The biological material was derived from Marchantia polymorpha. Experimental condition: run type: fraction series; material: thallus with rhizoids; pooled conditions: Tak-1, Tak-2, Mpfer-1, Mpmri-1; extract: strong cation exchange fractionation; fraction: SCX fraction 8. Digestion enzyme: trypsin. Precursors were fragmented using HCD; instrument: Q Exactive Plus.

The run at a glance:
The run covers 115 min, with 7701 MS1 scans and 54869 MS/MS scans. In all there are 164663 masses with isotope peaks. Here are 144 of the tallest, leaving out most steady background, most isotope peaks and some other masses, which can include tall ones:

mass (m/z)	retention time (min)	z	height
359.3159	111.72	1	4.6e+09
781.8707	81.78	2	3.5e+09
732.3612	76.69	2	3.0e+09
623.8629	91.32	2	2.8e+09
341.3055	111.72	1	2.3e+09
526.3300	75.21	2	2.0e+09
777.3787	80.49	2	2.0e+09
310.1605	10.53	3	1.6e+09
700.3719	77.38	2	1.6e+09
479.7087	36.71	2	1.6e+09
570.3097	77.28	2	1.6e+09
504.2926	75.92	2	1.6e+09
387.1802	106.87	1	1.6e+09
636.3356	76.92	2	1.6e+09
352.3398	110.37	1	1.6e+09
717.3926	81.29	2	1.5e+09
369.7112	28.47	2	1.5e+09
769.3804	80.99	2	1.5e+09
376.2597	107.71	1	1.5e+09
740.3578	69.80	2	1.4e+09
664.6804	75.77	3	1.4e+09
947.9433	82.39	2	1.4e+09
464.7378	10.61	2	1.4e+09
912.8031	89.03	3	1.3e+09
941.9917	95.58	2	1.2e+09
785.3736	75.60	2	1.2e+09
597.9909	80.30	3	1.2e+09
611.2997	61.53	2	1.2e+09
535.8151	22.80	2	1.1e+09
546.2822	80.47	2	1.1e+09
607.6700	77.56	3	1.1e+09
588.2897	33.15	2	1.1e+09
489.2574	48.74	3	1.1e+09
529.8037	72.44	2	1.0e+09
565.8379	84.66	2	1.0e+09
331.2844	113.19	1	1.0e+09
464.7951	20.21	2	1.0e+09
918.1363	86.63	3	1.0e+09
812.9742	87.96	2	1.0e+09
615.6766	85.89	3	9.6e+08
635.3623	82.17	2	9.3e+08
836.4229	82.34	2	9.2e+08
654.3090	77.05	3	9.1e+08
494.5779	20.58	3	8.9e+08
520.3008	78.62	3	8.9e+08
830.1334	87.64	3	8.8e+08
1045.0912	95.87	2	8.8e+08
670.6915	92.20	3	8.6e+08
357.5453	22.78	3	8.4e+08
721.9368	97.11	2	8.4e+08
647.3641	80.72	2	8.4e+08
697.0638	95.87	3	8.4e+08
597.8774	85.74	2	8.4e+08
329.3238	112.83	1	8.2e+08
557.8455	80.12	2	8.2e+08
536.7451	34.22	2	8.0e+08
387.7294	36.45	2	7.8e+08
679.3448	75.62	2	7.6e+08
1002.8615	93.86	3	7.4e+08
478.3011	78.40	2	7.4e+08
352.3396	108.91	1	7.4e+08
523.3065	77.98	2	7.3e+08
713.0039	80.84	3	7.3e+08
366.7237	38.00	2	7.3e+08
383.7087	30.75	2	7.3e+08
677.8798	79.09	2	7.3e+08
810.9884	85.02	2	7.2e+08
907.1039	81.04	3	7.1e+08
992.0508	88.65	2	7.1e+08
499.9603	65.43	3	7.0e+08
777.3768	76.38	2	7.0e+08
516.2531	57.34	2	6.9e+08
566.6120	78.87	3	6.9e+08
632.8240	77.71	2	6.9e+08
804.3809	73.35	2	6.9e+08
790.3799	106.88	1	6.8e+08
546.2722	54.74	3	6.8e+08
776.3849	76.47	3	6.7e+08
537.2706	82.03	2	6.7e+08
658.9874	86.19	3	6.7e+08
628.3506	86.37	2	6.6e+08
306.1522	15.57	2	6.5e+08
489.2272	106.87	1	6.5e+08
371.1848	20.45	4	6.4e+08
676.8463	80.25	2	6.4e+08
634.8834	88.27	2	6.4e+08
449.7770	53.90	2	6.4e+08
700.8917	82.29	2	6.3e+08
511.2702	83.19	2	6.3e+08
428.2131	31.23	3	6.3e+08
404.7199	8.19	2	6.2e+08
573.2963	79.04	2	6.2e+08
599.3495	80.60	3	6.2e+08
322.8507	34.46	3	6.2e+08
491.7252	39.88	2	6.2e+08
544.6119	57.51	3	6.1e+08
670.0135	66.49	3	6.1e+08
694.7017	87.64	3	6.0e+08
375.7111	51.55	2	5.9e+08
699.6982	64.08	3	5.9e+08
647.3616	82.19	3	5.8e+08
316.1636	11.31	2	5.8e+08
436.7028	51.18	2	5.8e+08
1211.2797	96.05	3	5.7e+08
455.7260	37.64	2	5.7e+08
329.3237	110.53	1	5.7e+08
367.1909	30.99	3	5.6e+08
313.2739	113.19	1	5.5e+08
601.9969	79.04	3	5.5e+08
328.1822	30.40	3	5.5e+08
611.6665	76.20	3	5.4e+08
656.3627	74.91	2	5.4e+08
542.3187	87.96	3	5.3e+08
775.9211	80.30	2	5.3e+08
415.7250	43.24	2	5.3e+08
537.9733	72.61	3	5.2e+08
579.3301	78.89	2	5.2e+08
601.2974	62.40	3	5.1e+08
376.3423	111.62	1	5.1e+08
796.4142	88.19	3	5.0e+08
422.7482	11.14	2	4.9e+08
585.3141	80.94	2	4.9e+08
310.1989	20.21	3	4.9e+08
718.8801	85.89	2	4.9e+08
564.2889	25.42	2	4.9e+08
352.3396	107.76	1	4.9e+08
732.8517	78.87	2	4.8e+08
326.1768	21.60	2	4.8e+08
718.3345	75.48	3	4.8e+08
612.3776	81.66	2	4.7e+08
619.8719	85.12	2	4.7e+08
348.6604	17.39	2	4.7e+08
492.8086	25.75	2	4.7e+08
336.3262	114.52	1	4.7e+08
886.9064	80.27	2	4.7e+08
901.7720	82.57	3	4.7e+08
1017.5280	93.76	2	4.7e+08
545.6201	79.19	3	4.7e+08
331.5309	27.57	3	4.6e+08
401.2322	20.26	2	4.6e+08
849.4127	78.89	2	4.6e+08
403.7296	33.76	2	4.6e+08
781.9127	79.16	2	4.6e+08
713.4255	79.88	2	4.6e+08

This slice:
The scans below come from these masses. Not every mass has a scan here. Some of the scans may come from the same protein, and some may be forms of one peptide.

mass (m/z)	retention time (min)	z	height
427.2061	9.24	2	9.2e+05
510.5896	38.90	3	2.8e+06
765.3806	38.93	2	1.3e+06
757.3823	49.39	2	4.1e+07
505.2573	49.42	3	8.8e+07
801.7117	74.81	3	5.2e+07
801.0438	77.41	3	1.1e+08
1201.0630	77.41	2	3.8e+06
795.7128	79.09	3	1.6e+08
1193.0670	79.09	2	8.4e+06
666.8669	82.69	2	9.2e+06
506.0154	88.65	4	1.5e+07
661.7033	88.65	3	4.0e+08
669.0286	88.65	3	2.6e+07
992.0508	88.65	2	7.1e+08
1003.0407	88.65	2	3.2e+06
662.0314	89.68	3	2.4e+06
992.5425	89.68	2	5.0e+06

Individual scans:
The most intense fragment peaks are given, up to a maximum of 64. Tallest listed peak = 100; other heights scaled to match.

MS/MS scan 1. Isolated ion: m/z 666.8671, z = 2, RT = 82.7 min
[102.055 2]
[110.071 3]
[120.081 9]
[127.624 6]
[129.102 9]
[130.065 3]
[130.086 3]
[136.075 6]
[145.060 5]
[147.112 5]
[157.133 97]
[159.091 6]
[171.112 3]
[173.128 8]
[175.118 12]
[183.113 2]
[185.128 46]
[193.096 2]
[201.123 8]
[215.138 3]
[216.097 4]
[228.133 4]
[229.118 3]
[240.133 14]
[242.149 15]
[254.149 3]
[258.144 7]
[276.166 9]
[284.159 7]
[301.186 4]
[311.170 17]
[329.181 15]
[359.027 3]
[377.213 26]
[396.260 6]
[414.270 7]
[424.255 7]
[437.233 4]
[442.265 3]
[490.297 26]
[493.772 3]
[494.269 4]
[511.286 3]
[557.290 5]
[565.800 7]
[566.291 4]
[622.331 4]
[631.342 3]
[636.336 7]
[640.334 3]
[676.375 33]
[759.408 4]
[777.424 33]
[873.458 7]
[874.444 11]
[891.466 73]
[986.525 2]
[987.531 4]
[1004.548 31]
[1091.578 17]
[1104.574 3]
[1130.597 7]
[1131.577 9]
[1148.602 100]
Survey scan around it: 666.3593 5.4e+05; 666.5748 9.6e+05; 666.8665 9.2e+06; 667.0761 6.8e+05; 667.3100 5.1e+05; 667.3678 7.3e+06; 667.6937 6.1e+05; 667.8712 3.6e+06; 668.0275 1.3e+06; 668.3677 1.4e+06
Sequences that fit:
1) ALGSLNTWLTTR (confidence 0.99)
Protein: Uncharacterized protein (Mp_7g04100, A0AAF6BVZ3)
Annotation: 175.118 = y1; 276.166 = y2; 377.213 = y3; 490.297 = y4; 676.375 = y5; 777.424 = y6; 891.466 = y7; 1004.548 = y8; 1091.578 = y9; 1148.602 = y10; 631.342 = y11²⁺; 185.128 = b2; 242.149 = b3; 329.181 = b4; 442.265 = b5; 759.408 = y6-H2O; 873.458 = y7-H2O; 874.444 = y7-NH3; 437.233 = y7-H2O²⁺; 987.531 = y8-NH3; 493.772 = y8-H2O²⁺; 494.269 = y8-NH3²⁺; 1130.597 = y10-H2O; 1131.577 = y10-NH3; 565.800 = y10-H2O²⁺; 566.291 = y10-NH3²⁺; 311.170 = b4-H2O; 424.255 = b5-H2O; 640.334 = b7-NH3; 157.133 = a2; 301.186 = a4; 414.270 = a5; 145.060 = internal-GS; 171.112 = internal-LG; 173.128 = internal-SL-CO; 183.113 = internal-SL-H2O; 201.123 = internal-SL; 215.138 = internal-LT; 216.097 = internal-NT; 228.133 = internal-LN; 240.133 = internal-LGS-H2O; 258.144 = internal-LGS; 159.091 = immonium W

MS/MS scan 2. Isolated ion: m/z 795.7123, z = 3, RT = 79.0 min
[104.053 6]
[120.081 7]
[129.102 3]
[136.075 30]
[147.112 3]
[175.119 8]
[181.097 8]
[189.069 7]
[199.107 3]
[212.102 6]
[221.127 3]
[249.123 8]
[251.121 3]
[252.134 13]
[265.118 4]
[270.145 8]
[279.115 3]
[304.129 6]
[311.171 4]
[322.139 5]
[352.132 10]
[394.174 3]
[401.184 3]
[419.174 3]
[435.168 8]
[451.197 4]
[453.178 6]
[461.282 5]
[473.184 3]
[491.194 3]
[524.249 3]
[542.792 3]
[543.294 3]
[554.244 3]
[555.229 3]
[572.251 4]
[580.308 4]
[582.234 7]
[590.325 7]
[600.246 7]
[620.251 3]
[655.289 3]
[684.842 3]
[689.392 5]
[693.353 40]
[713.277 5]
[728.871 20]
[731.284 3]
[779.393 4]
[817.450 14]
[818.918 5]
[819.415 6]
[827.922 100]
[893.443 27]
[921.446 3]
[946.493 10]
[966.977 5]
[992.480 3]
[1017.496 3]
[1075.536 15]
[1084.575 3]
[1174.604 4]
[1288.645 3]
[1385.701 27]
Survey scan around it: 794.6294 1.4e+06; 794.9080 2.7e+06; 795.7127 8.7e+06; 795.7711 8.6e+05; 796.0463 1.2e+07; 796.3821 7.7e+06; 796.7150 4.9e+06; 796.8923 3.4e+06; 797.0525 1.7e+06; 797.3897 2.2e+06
Sequences that fit:
1) MGYTFMPTAPNVEEGAVEASKR (confidence 0.99)
Protein: Uncharacterized protein (Mp_7g04100, A0AAF6BVZ3)
Annotation: 175.119 = y1; 461.282 = y4; 590.325 = y5; 689.392 = y6; 817.450 = y8; 946.493 = y9; 1075.536 = y10; 1174.604 = y11; 1288.645 = y12; 1385.701 = y13; 693.353 = y13²⁺; 728.871 = y14²⁺; 779.393 = y15²⁺; 827.922 = y16²⁺; 893.443 = y17²⁺; 966.977 = y18²⁺; 1017.496 = y19²⁺; 189.069 = b2; 352.132 = b3; 453.178 = b4; 600.246 = b5; 731.284 = b6; 684.842 = y13-NH3²⁺; 818.918 = y16-H2O²⁺; 819.415 = y16-NH3²⁺; 435.168 = b4-H2O; 582.234 = b5-H2O; 713.277 = b6-H2O; 572.251 = a5; 181.097 = internal-PT-H2O; 199.107 = internal-PT; 212.102 = internal-PN; 221.127 = internal-TF-CO; 249.123 = internal-TF; 251.121 = internal-FM-CO; 252.134 = internal-PTA-H2O; 265.118 = internal-YT; 270.145 = internal-PTA; 279.115 = internal-FM; 304.129 = internal-GYT-H2O; 311.171 = internal-PNV; 322.139 = internal-GYT; 401.184 = internal-MPTA; 580.308 = internal-PTAPNV; 104.053 = immonium M; 120.081 = immonium F; 136.075 = immonium Y

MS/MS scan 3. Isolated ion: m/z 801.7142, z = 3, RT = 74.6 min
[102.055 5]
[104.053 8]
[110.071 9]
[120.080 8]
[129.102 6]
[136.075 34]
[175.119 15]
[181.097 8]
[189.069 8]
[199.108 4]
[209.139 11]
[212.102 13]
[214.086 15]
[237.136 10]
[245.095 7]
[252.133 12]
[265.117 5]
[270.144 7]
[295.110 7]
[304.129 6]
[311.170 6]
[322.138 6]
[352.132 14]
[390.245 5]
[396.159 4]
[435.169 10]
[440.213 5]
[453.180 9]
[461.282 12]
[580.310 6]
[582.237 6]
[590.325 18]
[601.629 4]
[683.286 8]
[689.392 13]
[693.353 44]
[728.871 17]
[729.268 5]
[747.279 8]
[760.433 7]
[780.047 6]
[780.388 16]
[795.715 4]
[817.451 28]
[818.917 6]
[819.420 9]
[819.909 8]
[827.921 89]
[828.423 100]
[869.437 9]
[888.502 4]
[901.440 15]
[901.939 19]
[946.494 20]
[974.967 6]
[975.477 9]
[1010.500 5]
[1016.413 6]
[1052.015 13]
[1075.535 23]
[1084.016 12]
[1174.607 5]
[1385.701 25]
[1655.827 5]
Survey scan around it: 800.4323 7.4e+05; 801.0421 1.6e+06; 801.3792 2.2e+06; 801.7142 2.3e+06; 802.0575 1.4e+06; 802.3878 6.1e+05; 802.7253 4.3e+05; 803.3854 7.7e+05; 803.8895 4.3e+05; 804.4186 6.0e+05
Sequences that fit:
1) MGYTFM(+15.99)PTAPNVEEGAVEASKR with an M+2 precursor (confidence 0.99)
Protein: Uncharacterized protein (Mp_7g04100, A0AAF6BVZ3)
Annotation: 175.119 = y1; 390.245 = y3; 461.282 = y4; 590.325 = y5; 689.392 = y6; 760.433 = y7; 817.451 = y8; 946.494 = y9; 1075.535 = y10; 1174.607 = y11; 1385.701 = y13; 693.353 = y13²⁺; 728.871 = y14²⁺; 827.921 = y16²⁺; 901.440 = y17²⁺; 974.967 = y18²⁺; 189.069 = b2; 352.132 = b3; 453.180 = b4; 747.279 = b6; 1016.413 = b9; 818.917 = y16-H2O²⁺; 869.437 = y17-CH4SO²⁺; 435.169 = b4-H2O; 582.237 = b5-H2O; 683.286 = b6-CH4SO; 729.268 = b6-H2O; 181.097 = internal-PT-H2O; 199.108 = internal-PT; 212.102 = internal-PN; 245.095 = internal-M(+15.99)P; 252.133 = internal-PTA-H2O; 265.117 = internal-YT; 270.144 = internal-PTA; 295.110 = internal-FM(+15.99); 304.129 = internal-GYT-H2O; 311.170 = internal-PNV; 322.138 = internal-GYT; 396.159 = internal-TFM(+15.99); 440.213 = internal-PNVE; 580.310 = internal-PTAPNV; 102.055 = immonium E; 104.053 = immonium M; 120.080 = immonium F; 136.075 = immonium Y; 819.420 = y16-H2O²⁺ 13C; 828.423 = y16²⁺ 13C; 901.939 = y17²⁺ 13C; 975.477 = y18²⁺ 13C

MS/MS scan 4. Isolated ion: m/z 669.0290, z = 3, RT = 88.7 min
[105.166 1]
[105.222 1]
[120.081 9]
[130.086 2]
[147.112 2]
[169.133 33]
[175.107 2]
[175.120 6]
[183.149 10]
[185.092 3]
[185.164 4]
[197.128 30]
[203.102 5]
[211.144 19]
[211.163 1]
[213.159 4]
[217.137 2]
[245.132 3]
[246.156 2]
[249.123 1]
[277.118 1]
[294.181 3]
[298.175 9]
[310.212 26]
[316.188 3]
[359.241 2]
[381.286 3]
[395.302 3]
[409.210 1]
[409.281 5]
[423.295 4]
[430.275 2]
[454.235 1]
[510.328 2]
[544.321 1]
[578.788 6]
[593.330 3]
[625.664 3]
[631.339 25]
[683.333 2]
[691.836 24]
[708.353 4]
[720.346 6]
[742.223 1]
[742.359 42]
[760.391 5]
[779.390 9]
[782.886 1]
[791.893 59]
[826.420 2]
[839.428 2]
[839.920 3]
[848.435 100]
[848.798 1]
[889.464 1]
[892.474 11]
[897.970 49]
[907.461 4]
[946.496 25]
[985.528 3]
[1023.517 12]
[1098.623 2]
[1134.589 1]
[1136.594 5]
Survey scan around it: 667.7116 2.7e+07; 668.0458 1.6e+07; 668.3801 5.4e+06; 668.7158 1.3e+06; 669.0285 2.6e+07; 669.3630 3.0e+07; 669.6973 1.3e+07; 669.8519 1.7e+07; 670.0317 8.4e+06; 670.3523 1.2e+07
Sequences that fit:
1) IPVLVTPEGGIFESNAIAR with a sodium ion in place of a proton (+21.982 Da) (unlocalised) (confidence 0.90)
Protein: Uncharacterized protein (Mp_7g04100, A0AAF6BVZ3)
Annotation: 175.120 = y1; 246.156 = y2; 359.241 = y3; 430.275 = y4; 544.321 = y5; 760.391 = y7; 907.461 = y8; 454.235 = y8²⁺; 1134.589 = y11; 691.836 = y13²⁺; 742.359 = y14²⁺; 791.893 = y15²⁺; 848.435 = y16²⁺; 897.970 = y17²⁺; 946.496 = y18²⁺; 211.144 = b2; 310.212 = b3; 423.295 = b4; 985.528 = b10; 1098.623 = b11; 782.886 = y15-H2O²⁺; 839.428 = y16-H2O²⁺; 839.920 = y16-NH3²⁺; 183.149 = a2; 395.302 = a4; 169.133 = internal-PV-CO; 185.164 = internal-VL-CO; 197.128 = internal-PV; 213.159 = internal-VL; 249.123 = internal-FE-CO; 277.118 = internal-FE; 298.175 = internal-VTP; 409.281 = internal-PVLV; 510.328 = internal-PVLVT; 120.081 = immonium F

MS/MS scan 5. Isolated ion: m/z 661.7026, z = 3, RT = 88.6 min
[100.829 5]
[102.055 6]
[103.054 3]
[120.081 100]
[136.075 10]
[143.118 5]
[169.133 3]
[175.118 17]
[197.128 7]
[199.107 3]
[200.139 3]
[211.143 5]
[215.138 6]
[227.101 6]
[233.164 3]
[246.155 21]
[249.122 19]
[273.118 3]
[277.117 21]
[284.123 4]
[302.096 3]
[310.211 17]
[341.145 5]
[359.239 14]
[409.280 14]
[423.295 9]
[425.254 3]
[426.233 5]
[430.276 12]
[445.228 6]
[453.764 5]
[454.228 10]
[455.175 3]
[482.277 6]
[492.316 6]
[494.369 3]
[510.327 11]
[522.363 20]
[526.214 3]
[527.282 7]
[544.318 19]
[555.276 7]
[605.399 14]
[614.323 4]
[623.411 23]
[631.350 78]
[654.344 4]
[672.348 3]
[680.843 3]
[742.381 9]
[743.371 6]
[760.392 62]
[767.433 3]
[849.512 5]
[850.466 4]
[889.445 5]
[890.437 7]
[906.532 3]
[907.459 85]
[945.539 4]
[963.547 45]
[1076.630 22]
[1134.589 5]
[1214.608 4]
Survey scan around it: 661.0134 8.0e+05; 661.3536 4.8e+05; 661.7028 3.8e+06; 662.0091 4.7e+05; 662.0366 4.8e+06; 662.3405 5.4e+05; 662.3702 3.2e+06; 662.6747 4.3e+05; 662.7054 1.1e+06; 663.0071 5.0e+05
Relative to scan 4, the neutral mass is about 21.98 Da lighter. Recurring here: that scan's y1, y2, y3, y4, y5, y7, y8 and y11. Shifted by that mass, divided by the ion's charge: scan 4's b10 to 963.547, b11 to 1076.630, y13²⁺ to 680.843.
Sequences that fit:
1) IPVLVTPEGGIFESNAIAR (confidence 0.98)
Protein: Uncharacterized protein (Mp_7g04100, A0AAF6BVZ3)
Annotation: 175.118 = y1; 246.155 = y2; 359.239 = y3; 430.276 = y4; 544.318 = y5; 631.350 = y6; 760.392 = y7; 907.459 = y8; 1134.589 = y11; 680.843 = y13²⁺; 211.143 = b2; 310.211 = b3; 423.295 = b4; 522.363 = b5; 623.411 = b6; 849.512 = b8; 906.532 = b9; 963.547 = b10; 1076.630 = b11; 614.323 = y6-NH3; 742.381 = y7-H2O; 743.371 = y7-NH3; 889.445 = y8-H2O; 890.437 = y8-NH3; 445.228 = y8-H2O²⁺; 605.399 = b6-H2O; 945.539 = b10-H2O; 494.369 = a5; 169.133 = internal-PV-CO; 197.128 = internal-PV; 199.107 = internal-TP; 227.101 = internal-PE; 249.122 = internal-FE-CO; 273.118 = internal-SNA; 277.117 = internal-FE; 284.123 = internal-PEG; 341.145 = internal-PEGG; 409.280 = internal-PVLV; 454.228 = internal-PEGGI; 510.327 = internal-PVLVT; 102.055 = immonium E; 120.081 = immonium F

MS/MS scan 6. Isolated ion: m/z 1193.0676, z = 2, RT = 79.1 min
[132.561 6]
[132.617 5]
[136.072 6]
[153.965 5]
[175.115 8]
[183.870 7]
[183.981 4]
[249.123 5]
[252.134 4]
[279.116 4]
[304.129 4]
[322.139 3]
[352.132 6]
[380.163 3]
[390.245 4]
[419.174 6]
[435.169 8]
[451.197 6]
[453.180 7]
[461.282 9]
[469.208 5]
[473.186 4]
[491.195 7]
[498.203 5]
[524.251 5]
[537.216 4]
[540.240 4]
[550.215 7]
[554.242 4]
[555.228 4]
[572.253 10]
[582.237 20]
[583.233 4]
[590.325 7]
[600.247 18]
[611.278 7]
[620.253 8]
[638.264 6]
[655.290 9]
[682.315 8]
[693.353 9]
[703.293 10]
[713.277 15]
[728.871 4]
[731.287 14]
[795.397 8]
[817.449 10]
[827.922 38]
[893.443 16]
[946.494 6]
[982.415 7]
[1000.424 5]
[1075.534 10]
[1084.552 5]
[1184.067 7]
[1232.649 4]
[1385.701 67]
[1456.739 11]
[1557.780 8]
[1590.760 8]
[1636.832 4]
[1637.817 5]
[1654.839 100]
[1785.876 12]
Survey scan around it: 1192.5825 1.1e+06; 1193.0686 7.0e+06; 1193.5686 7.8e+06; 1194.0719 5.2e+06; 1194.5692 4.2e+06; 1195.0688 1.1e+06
The same neutral mass as scan 2, in a different charge state and at about the same time. Shared peaks include that scan's y8, y9, y10, y13, y13²⁺, y14²⁺, y16²⁺ and y17²⁺.
Sequences that fit:
1) MGYTFMPTAPNVEEGAVEASKR (confidence 0.99)
Protein: Uncharacterized protein (Mp_7g04100, A0AAF6BVZ3)
Annotation: 390.245 = y3; 461.282 = y4; 590.325 = y5; 817.449 = y8; 946.494 = y9; 1075.534 = y10; 1385.701 = y13; 693.353 = y13²⁺; 1456.739 = y14; 728.871 = y14²⁺; 1557.780 = y15; 1654.839 = y16; 827.922 = y16²⁺; 1785.876 = y17; 893.443 = y17²⁺; 352.132 = b3; 453.180 = b4; 600.247 = b5; 731.287 = b6; 1000.424 = b9; 1636.832 = y16-H2O; 1637.817 = y16-NH3; 435.169 = b4-H2O; 582.237 = b5-H2O; 713.277 = b6-H2O; 982.415 = b9-H2O; 572.253 = a5; 703.293 = a6; 1184.067 = prec-H2O²⁺; 249.123 = internal-TF; 279.116 = internal-FM; 304.129 = internal-GYT-H2O; 322.139 = internal-GYT; 380.163 = internal-TFM; 469.208 = internal-GYTF

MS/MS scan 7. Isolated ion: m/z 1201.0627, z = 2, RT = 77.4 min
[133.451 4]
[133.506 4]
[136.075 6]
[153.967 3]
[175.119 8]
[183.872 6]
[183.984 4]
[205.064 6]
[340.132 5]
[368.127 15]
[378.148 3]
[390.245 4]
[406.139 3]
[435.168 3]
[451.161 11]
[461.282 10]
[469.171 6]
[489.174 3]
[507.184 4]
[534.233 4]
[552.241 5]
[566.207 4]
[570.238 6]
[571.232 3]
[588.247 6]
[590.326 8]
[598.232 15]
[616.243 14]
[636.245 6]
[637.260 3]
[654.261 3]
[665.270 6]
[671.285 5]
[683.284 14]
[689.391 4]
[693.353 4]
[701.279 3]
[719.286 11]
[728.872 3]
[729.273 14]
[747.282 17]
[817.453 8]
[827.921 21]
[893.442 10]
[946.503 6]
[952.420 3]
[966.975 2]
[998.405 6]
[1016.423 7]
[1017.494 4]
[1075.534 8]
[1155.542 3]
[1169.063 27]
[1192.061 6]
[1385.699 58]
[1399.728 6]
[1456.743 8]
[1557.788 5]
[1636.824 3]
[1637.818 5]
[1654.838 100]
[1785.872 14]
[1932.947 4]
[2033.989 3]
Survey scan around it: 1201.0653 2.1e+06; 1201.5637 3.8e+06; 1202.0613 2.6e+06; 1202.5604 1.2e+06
Relative to scan 6, the neutral mass is about 15.99 Da heavier. Shared peaks include that scan's y13²⁺, y14, y14²⁺, y15, y16, y16²⁺, y17 and y17²⁺. Shifted by that mass: scan 6's b3 to 368.127, b4 to 469.171, b5 to 616.243, b6 to 747.282, b9 to 1016.423.
Sequences that fit:
1) M(+15.99)GYTFMPTAPNVEEGAVEASKR (confidence 0.99)
Protein: Uncharacterized protein (Mp_7g04100, A0AAF6BVZ3)
Annotation: 175.119 = y1; 390.245 = y3; 461.282 = y4; 590.326 = y5; 689.391 = y6; 817.453 = y8; 946.503 = y9; 1075.534 = y10; 1385.699 = y13; 693.353 = y13²⁺; 1456.743 = y14; 728.872 = y14²⁺; 1557.788 = y15; 1654.838 = y16; 827.921 = y16²⁺; 1785.872 = y17; 893.442 = y17²⁺; 1932.947 = y18; 966.975 = y18²⁺; 2033.989 = y19; 1017.494 = y19²⁺; 205.064 = b2; 368.127 = b3; 469.171 = b4; 616.243 = b5; 747.282 = b6; 1016.423 = b9; 1636.824 = y16-H2O; 1637.818 = y16-NH3; 451.161 = b4-H2O; 552.241 = b5-CH4SO; 598.232 = b5-H2O; 683.284 = b6-CH4SO; 729.273 = b6-H2O; 952.420 = b9-CH4SO; 998.405 = b9-H2O; 340.132 = a3; 588.247 = a5; 719.286 = a6; 1169.063 = prec-CH4SO²⁺; 1192.061 = prec-H2O²⁺; 136.075 = immonium Y

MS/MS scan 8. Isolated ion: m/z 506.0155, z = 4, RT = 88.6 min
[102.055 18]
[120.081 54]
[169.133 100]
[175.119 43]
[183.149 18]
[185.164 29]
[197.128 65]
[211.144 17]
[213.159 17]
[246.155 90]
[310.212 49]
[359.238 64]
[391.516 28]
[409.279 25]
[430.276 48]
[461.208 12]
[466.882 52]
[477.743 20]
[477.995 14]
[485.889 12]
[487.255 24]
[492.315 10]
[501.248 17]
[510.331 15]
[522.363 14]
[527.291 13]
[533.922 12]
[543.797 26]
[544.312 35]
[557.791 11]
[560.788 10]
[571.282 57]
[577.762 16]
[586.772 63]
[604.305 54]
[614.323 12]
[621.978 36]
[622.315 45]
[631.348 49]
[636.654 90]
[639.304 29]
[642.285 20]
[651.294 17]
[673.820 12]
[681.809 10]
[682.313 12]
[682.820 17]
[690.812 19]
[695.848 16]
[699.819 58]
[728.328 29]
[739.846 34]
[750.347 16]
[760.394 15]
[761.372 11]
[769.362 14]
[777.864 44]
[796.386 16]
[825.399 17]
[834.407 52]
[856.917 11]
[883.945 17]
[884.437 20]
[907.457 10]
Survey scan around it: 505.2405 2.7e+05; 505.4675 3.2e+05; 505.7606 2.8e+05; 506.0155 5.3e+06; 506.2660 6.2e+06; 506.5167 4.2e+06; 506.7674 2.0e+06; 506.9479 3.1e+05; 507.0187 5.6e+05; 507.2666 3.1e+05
Relative to scan 5, this peptide measures about 37.95 Da heavier. The peaks in common include that scan's y1, y2, y3, y4, y5, y6, y7 and y8. Moved by the same mass, divided by the ion's charge: that scan's y13²⁺ to 699.819.
Sequences that fit:
1) IPVLVTPEGGIFESNAIAR with a calcium ion in place of two protons (+37.947 Da); the site is not settled (confidence 0.90)
Protein: Uncharacterized protein (Mp_7g04100, A0AAF6BVZ3)
Annotation: 175.119 = y1; 246.155 = y2; 359.238 = y3; 430.276 = y4; 544.312 = y5; 631.348 = y6; 760.394 = y7; 907.457 = y8; 651.294 = y12²⁺; 699.819 = y13²⁺; 750.347 = y14²⁺; 477.743 = y18⁴⁺; 211.144 = b2; 310.212 = b3; 522.363 = b5; 527.291 = y5-NH3; 614.323 = y6-NH3; 642.285 = y12-H2O²⁺; 690.812 = y13-H2O²⁺; 183.149 = a2; 409.279 = internal-PVLV; 510.331 = internal-PVLVT; 102.055 = immonium E; 120.081 = immonium F; 477.995 = y18⁴⁺ 13C

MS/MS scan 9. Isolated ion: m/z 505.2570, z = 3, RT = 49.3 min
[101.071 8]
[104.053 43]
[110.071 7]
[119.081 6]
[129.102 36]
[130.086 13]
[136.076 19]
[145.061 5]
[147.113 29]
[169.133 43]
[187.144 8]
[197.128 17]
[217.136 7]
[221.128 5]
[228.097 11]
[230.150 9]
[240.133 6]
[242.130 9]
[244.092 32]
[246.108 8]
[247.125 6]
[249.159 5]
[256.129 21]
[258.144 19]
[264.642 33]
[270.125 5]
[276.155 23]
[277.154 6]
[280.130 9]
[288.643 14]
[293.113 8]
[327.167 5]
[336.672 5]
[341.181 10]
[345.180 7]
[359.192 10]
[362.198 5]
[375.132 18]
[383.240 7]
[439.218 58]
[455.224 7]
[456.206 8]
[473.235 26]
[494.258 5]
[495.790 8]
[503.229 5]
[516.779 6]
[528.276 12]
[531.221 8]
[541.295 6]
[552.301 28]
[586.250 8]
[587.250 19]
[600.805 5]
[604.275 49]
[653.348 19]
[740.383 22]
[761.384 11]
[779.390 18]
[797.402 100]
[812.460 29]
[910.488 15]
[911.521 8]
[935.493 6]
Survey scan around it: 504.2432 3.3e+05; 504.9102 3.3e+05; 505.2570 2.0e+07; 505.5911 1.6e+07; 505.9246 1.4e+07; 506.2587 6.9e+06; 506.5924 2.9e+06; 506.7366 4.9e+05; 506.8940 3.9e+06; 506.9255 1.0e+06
Sequences that fit:
1) TKDQMLGSTLYEK (confidence 0.99)
Protein: Uncharacterized protein (Mp_7g04100, A0AAF6BVZ3)
Annotation: 147.113 = y1; 276.155 = y2; 439.218 = y3; 552.301 = y4; 653.348 = y5; 740.383 = y6; 797.402 = y7; 910.488 = y8; 230.150 = b2; 345.180 = b3; 473.235 = b4; 604.275 = b5; 129.102 = y1-H2O; 130.086 = y1-NH3; 258.144 = y2-H2O; 779.390 = y7-H2O; 327.167 = b3-H2O; 455.224 = b4-H2O; 456.206 = b4-NH3; 587.250 = b5-NH3; 145.061 = internal-GS; 228.097 = internal-GST-H2O; 244.092 = internal-DQ; 246.108 = internal-GST; 249.159 = internal-LY-CO; 277.154 = internal-LY; 293.113 = internal-YE; 359.192 = internal-LGST; 375.132 = internal-DQM; 503.229 = internal-KDQM; 101.071 = immonium Q; 104.053 = immonium M; 136.076 = immonium Y

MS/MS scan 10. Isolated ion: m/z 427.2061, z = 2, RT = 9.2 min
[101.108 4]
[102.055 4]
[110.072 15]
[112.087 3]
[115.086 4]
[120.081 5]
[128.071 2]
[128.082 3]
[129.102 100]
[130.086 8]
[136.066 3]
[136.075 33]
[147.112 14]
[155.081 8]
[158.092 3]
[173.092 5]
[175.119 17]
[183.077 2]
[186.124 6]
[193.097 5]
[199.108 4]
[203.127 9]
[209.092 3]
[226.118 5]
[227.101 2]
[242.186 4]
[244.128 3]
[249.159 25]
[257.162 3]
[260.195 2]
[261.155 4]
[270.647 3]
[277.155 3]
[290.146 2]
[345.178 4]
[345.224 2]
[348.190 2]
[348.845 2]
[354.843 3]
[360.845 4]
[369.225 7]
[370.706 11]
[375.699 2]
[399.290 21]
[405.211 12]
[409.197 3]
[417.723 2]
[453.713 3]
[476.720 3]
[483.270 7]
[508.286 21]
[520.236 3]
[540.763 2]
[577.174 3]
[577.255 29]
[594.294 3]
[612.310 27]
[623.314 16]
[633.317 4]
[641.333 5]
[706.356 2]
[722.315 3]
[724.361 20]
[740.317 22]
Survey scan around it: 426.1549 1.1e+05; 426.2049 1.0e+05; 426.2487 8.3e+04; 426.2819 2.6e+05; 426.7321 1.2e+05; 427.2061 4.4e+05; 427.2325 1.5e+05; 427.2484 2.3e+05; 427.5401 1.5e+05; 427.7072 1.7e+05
Sequences that fit:
1) IYGDGSNK (confidence 0.99)
Protein: Uncharacterized protein (Mp_7g04100, A0AAF6BVZ3)
Annotation: 147.112 = y1; 261.155 = y2; 348.190 = y3; 405.211 = y4; 520.236 = y5; 577.255 = y6; 740.317 = y7; 277.155 = b2; 129.102 = y1-H2O; 130.086 = y1-NH3; 244.128 = y2-NH3; 722.315 = y7-H2O; 249.159 = a2; 101.108 = immonium K; 136.075 = immonium Y

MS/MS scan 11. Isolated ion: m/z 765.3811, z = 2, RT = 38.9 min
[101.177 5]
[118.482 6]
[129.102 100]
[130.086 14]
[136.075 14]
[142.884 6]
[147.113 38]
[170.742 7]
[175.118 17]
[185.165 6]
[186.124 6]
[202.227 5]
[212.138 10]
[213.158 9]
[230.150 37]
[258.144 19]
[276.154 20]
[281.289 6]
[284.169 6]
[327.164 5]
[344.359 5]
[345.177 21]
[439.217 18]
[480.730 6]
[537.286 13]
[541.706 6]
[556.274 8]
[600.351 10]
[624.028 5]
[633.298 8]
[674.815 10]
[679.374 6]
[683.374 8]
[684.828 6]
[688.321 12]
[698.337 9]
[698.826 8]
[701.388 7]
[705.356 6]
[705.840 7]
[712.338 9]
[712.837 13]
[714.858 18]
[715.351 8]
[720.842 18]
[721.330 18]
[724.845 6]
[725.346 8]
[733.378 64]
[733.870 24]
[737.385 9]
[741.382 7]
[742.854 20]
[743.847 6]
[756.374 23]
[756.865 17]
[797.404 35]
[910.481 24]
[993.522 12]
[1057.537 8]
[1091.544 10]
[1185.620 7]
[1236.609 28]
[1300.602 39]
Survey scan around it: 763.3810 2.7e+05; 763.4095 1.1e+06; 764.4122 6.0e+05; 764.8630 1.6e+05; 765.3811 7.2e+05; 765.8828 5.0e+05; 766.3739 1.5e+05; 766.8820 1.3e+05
Relative to scan 9, the neutral mass is about 16.00 Da heavier. Shared peaks include scan 9's b2, b3, y1, y2, y3, y7 and y8.
Sequences that fit:
1) TKDQM(+15.99)LGSTLYEK (confidence 0.99)
Protein: Uncharacterized protein (Mp_7g04100, A0AAF6BVZ3)
Annotation: 147.113 = y1; 276.154 = y2; 439.217 = y3; 797.404 = y7; 910.481 = y8; 1057.537 = y9; 1300.602 = y11; 714.858 = y12²⁺; 230.150 = b2; 345.177 = b3; 1091.544 = b10; 129.102 = y1-H2O; 130.086 = y1-NH3; 258.144 = y2-H2O; 993.522 = y9-CH4SO; 705.840 = y12-H2O²⁺; 212.138 = b2-H2O; 327.164 = b3-H2O; 556.274 = b5-CH4SO; 715.351 = b6-H2O; 480.730 = b9-H2O²⁺; 1236.609 = b11-H2O; 733.378 = prec-CH4SO²⁺; 756.374 = prec-H2O²⁺; 756.865 = prec-NH3²⁺; 136.075 = immonium Y

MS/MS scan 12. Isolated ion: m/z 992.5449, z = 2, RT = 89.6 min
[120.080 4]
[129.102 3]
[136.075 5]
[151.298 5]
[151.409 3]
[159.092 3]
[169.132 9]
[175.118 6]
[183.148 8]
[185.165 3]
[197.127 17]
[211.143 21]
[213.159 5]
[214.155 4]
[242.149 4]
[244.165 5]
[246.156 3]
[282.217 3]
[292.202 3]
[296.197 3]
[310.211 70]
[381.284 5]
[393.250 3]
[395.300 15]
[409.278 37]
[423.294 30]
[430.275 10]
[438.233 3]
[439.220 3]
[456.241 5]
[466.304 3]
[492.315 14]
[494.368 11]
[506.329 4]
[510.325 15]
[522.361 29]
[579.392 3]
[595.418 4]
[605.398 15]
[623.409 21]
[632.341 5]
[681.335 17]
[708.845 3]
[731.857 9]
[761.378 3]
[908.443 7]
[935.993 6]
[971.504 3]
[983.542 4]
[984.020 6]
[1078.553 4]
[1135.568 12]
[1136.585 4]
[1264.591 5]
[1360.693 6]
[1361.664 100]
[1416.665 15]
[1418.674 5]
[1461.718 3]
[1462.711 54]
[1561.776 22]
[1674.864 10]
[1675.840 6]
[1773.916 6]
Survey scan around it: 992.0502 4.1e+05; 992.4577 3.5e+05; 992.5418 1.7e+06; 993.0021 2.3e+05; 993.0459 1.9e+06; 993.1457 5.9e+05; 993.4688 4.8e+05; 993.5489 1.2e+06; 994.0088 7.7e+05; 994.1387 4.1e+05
Compared with scan 5, the neutral mass is about 0.99 Da heavier. Shared peaks include scan 5's b2, b3, b4, b5, b6, y1, y2 and y4. Moved by the same mass, divided by the ion's charge: that scan's y7 to 761.378, y8 to 908.443, y11 to 1135.568, y13²⁺ to 681.335.
Sequences that fit:
1) IPVLVTPEGGIFESN(+0.98)AIAR (confidence 0.98)
Protein: Uncharacterized protein (Mp_7g04100, A0AAF6BVZ3)
Annotation: 175.118 = y1; 246.156 = y2; 430.275 = y4; 761.378 = y7; 908.443 = y8; 1078.553 = y10; 1135.568 = y11; 1361.664 = y13; 681.335 = y13²⁺; 1462.711 = y14; 731.857 = y14²⁺; 1561.776 = y15; 1674.864 = y16; 1773.916 = y17; 935.993 = y18²⁺; 211.143 = b2; 310.211 = b3; 423.294 = b4; 522.361 = b5; 623.409 = b6; 292.202 = b3-H2O; 605.398 = b6-H2O; 183.148 = a2; 282.217 = a3; 395.300 = a4; 494.368 = a5; 595.418 = a6; 984.020 = prec-NH3²⁺; 169.132 = internal-PV-CO; 185.165 = internal-VL-CO; 197.127 = internal-PV; 213.159 = internal-VL; 409.278 = internal-PVLV; 510.325 = internal-PVLVT; 120.080 = immonium F

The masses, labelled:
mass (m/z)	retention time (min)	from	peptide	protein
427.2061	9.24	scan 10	IYGDGSNK	Uncharacterized protein (A0AAF6BVZ3)
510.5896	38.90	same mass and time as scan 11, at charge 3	TKDQM(+15.99)LGSTLYEK	Uncharacterized protein (A0AAF6BVZ3)
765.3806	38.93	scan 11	TKDQM(+15.99)LGSTLYEK	Uncharacterized protein (A0AAF6BVZ3)
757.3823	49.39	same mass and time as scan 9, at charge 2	TKDQMLGSTLYEK	Uncharacterized protein (A0AAF6BVZ3)
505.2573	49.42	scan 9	TKDQMLGSTLYEK	Uncharacterized protein (A0AAF6BVZ3)
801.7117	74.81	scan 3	MGYTFM(+15.99)PTAPNVEEGAVEASKR with an M+2 precursor	Uncharacterized protein (A0AAF6BVZ3)
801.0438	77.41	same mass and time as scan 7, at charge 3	M(+15.99)GYTFMPTAPNVEEGAVEASKR	Uncharacterized protein (A0AAF6BVZ3)
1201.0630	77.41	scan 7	M(+15.99)GYTFMPTAPNVEEGAVEASKR	Uncharacterized protein (A0AAF6BVZ3)
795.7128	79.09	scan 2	MGYTFMPTAPNVEEGAVEASKR	Uncharacterized protein (A0AAF6BVZ3)
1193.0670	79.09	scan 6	MGYTFMPTAPNVEEGAVEASKR	Uncharacterized protein (A0AAF6BVZ3)
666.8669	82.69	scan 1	ALGSLNTWLTTR	Uncharacterized protein (A0AAF6BVZ3)
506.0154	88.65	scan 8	IPVLVTPEGGIFESNAIAR + a calcium ion in place of two protons (+37.947 Da) (site open)	Uncharacterized protein (A0AAF6BVZ3)
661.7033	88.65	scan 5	IPVLVTPEGGIFESNAIAR	Uncharacterized protein (A0AAF6BVZ3)
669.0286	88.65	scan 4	IPVLVTPEGGIFESNAIAR plus a sodium ion in place of a proton (+21.982 Da), site not determined	Uncharacterized protein (A0AAF6BVZ3)
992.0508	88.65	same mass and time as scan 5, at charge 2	IPVLVTPEGGIFESNAIAR	Uncharacterized protein (A0AAF6BVZ3)
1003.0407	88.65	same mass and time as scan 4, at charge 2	IPVLVTPEGGIFESNAIAR plus a sodium ion in place of a proton (+21.982 Da), site not determined	Uncharacterized protein (A0AAF6BVZ3)
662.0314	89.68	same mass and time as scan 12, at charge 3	IPVLVTPEGGIFESN(+0.98)AIAR	Uncharacterized protein (A0AAF6BVZ3)
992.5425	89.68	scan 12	IPVLVTPEGGIFESN(+0.98)AIAR	Uncharacterized protein (A0AAF6BVZ3)

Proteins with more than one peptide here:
- Scans 1, 2, 3, 4, 5, 6, 7, 8, 9, 10, 11 and 12: 5 peptides of Uncharacterized protein (Mp_7g04100, A0AAF6BVZ3). These scans cover residues 5-12, 53-71, 76-88 and 114-147 of its 423 residues.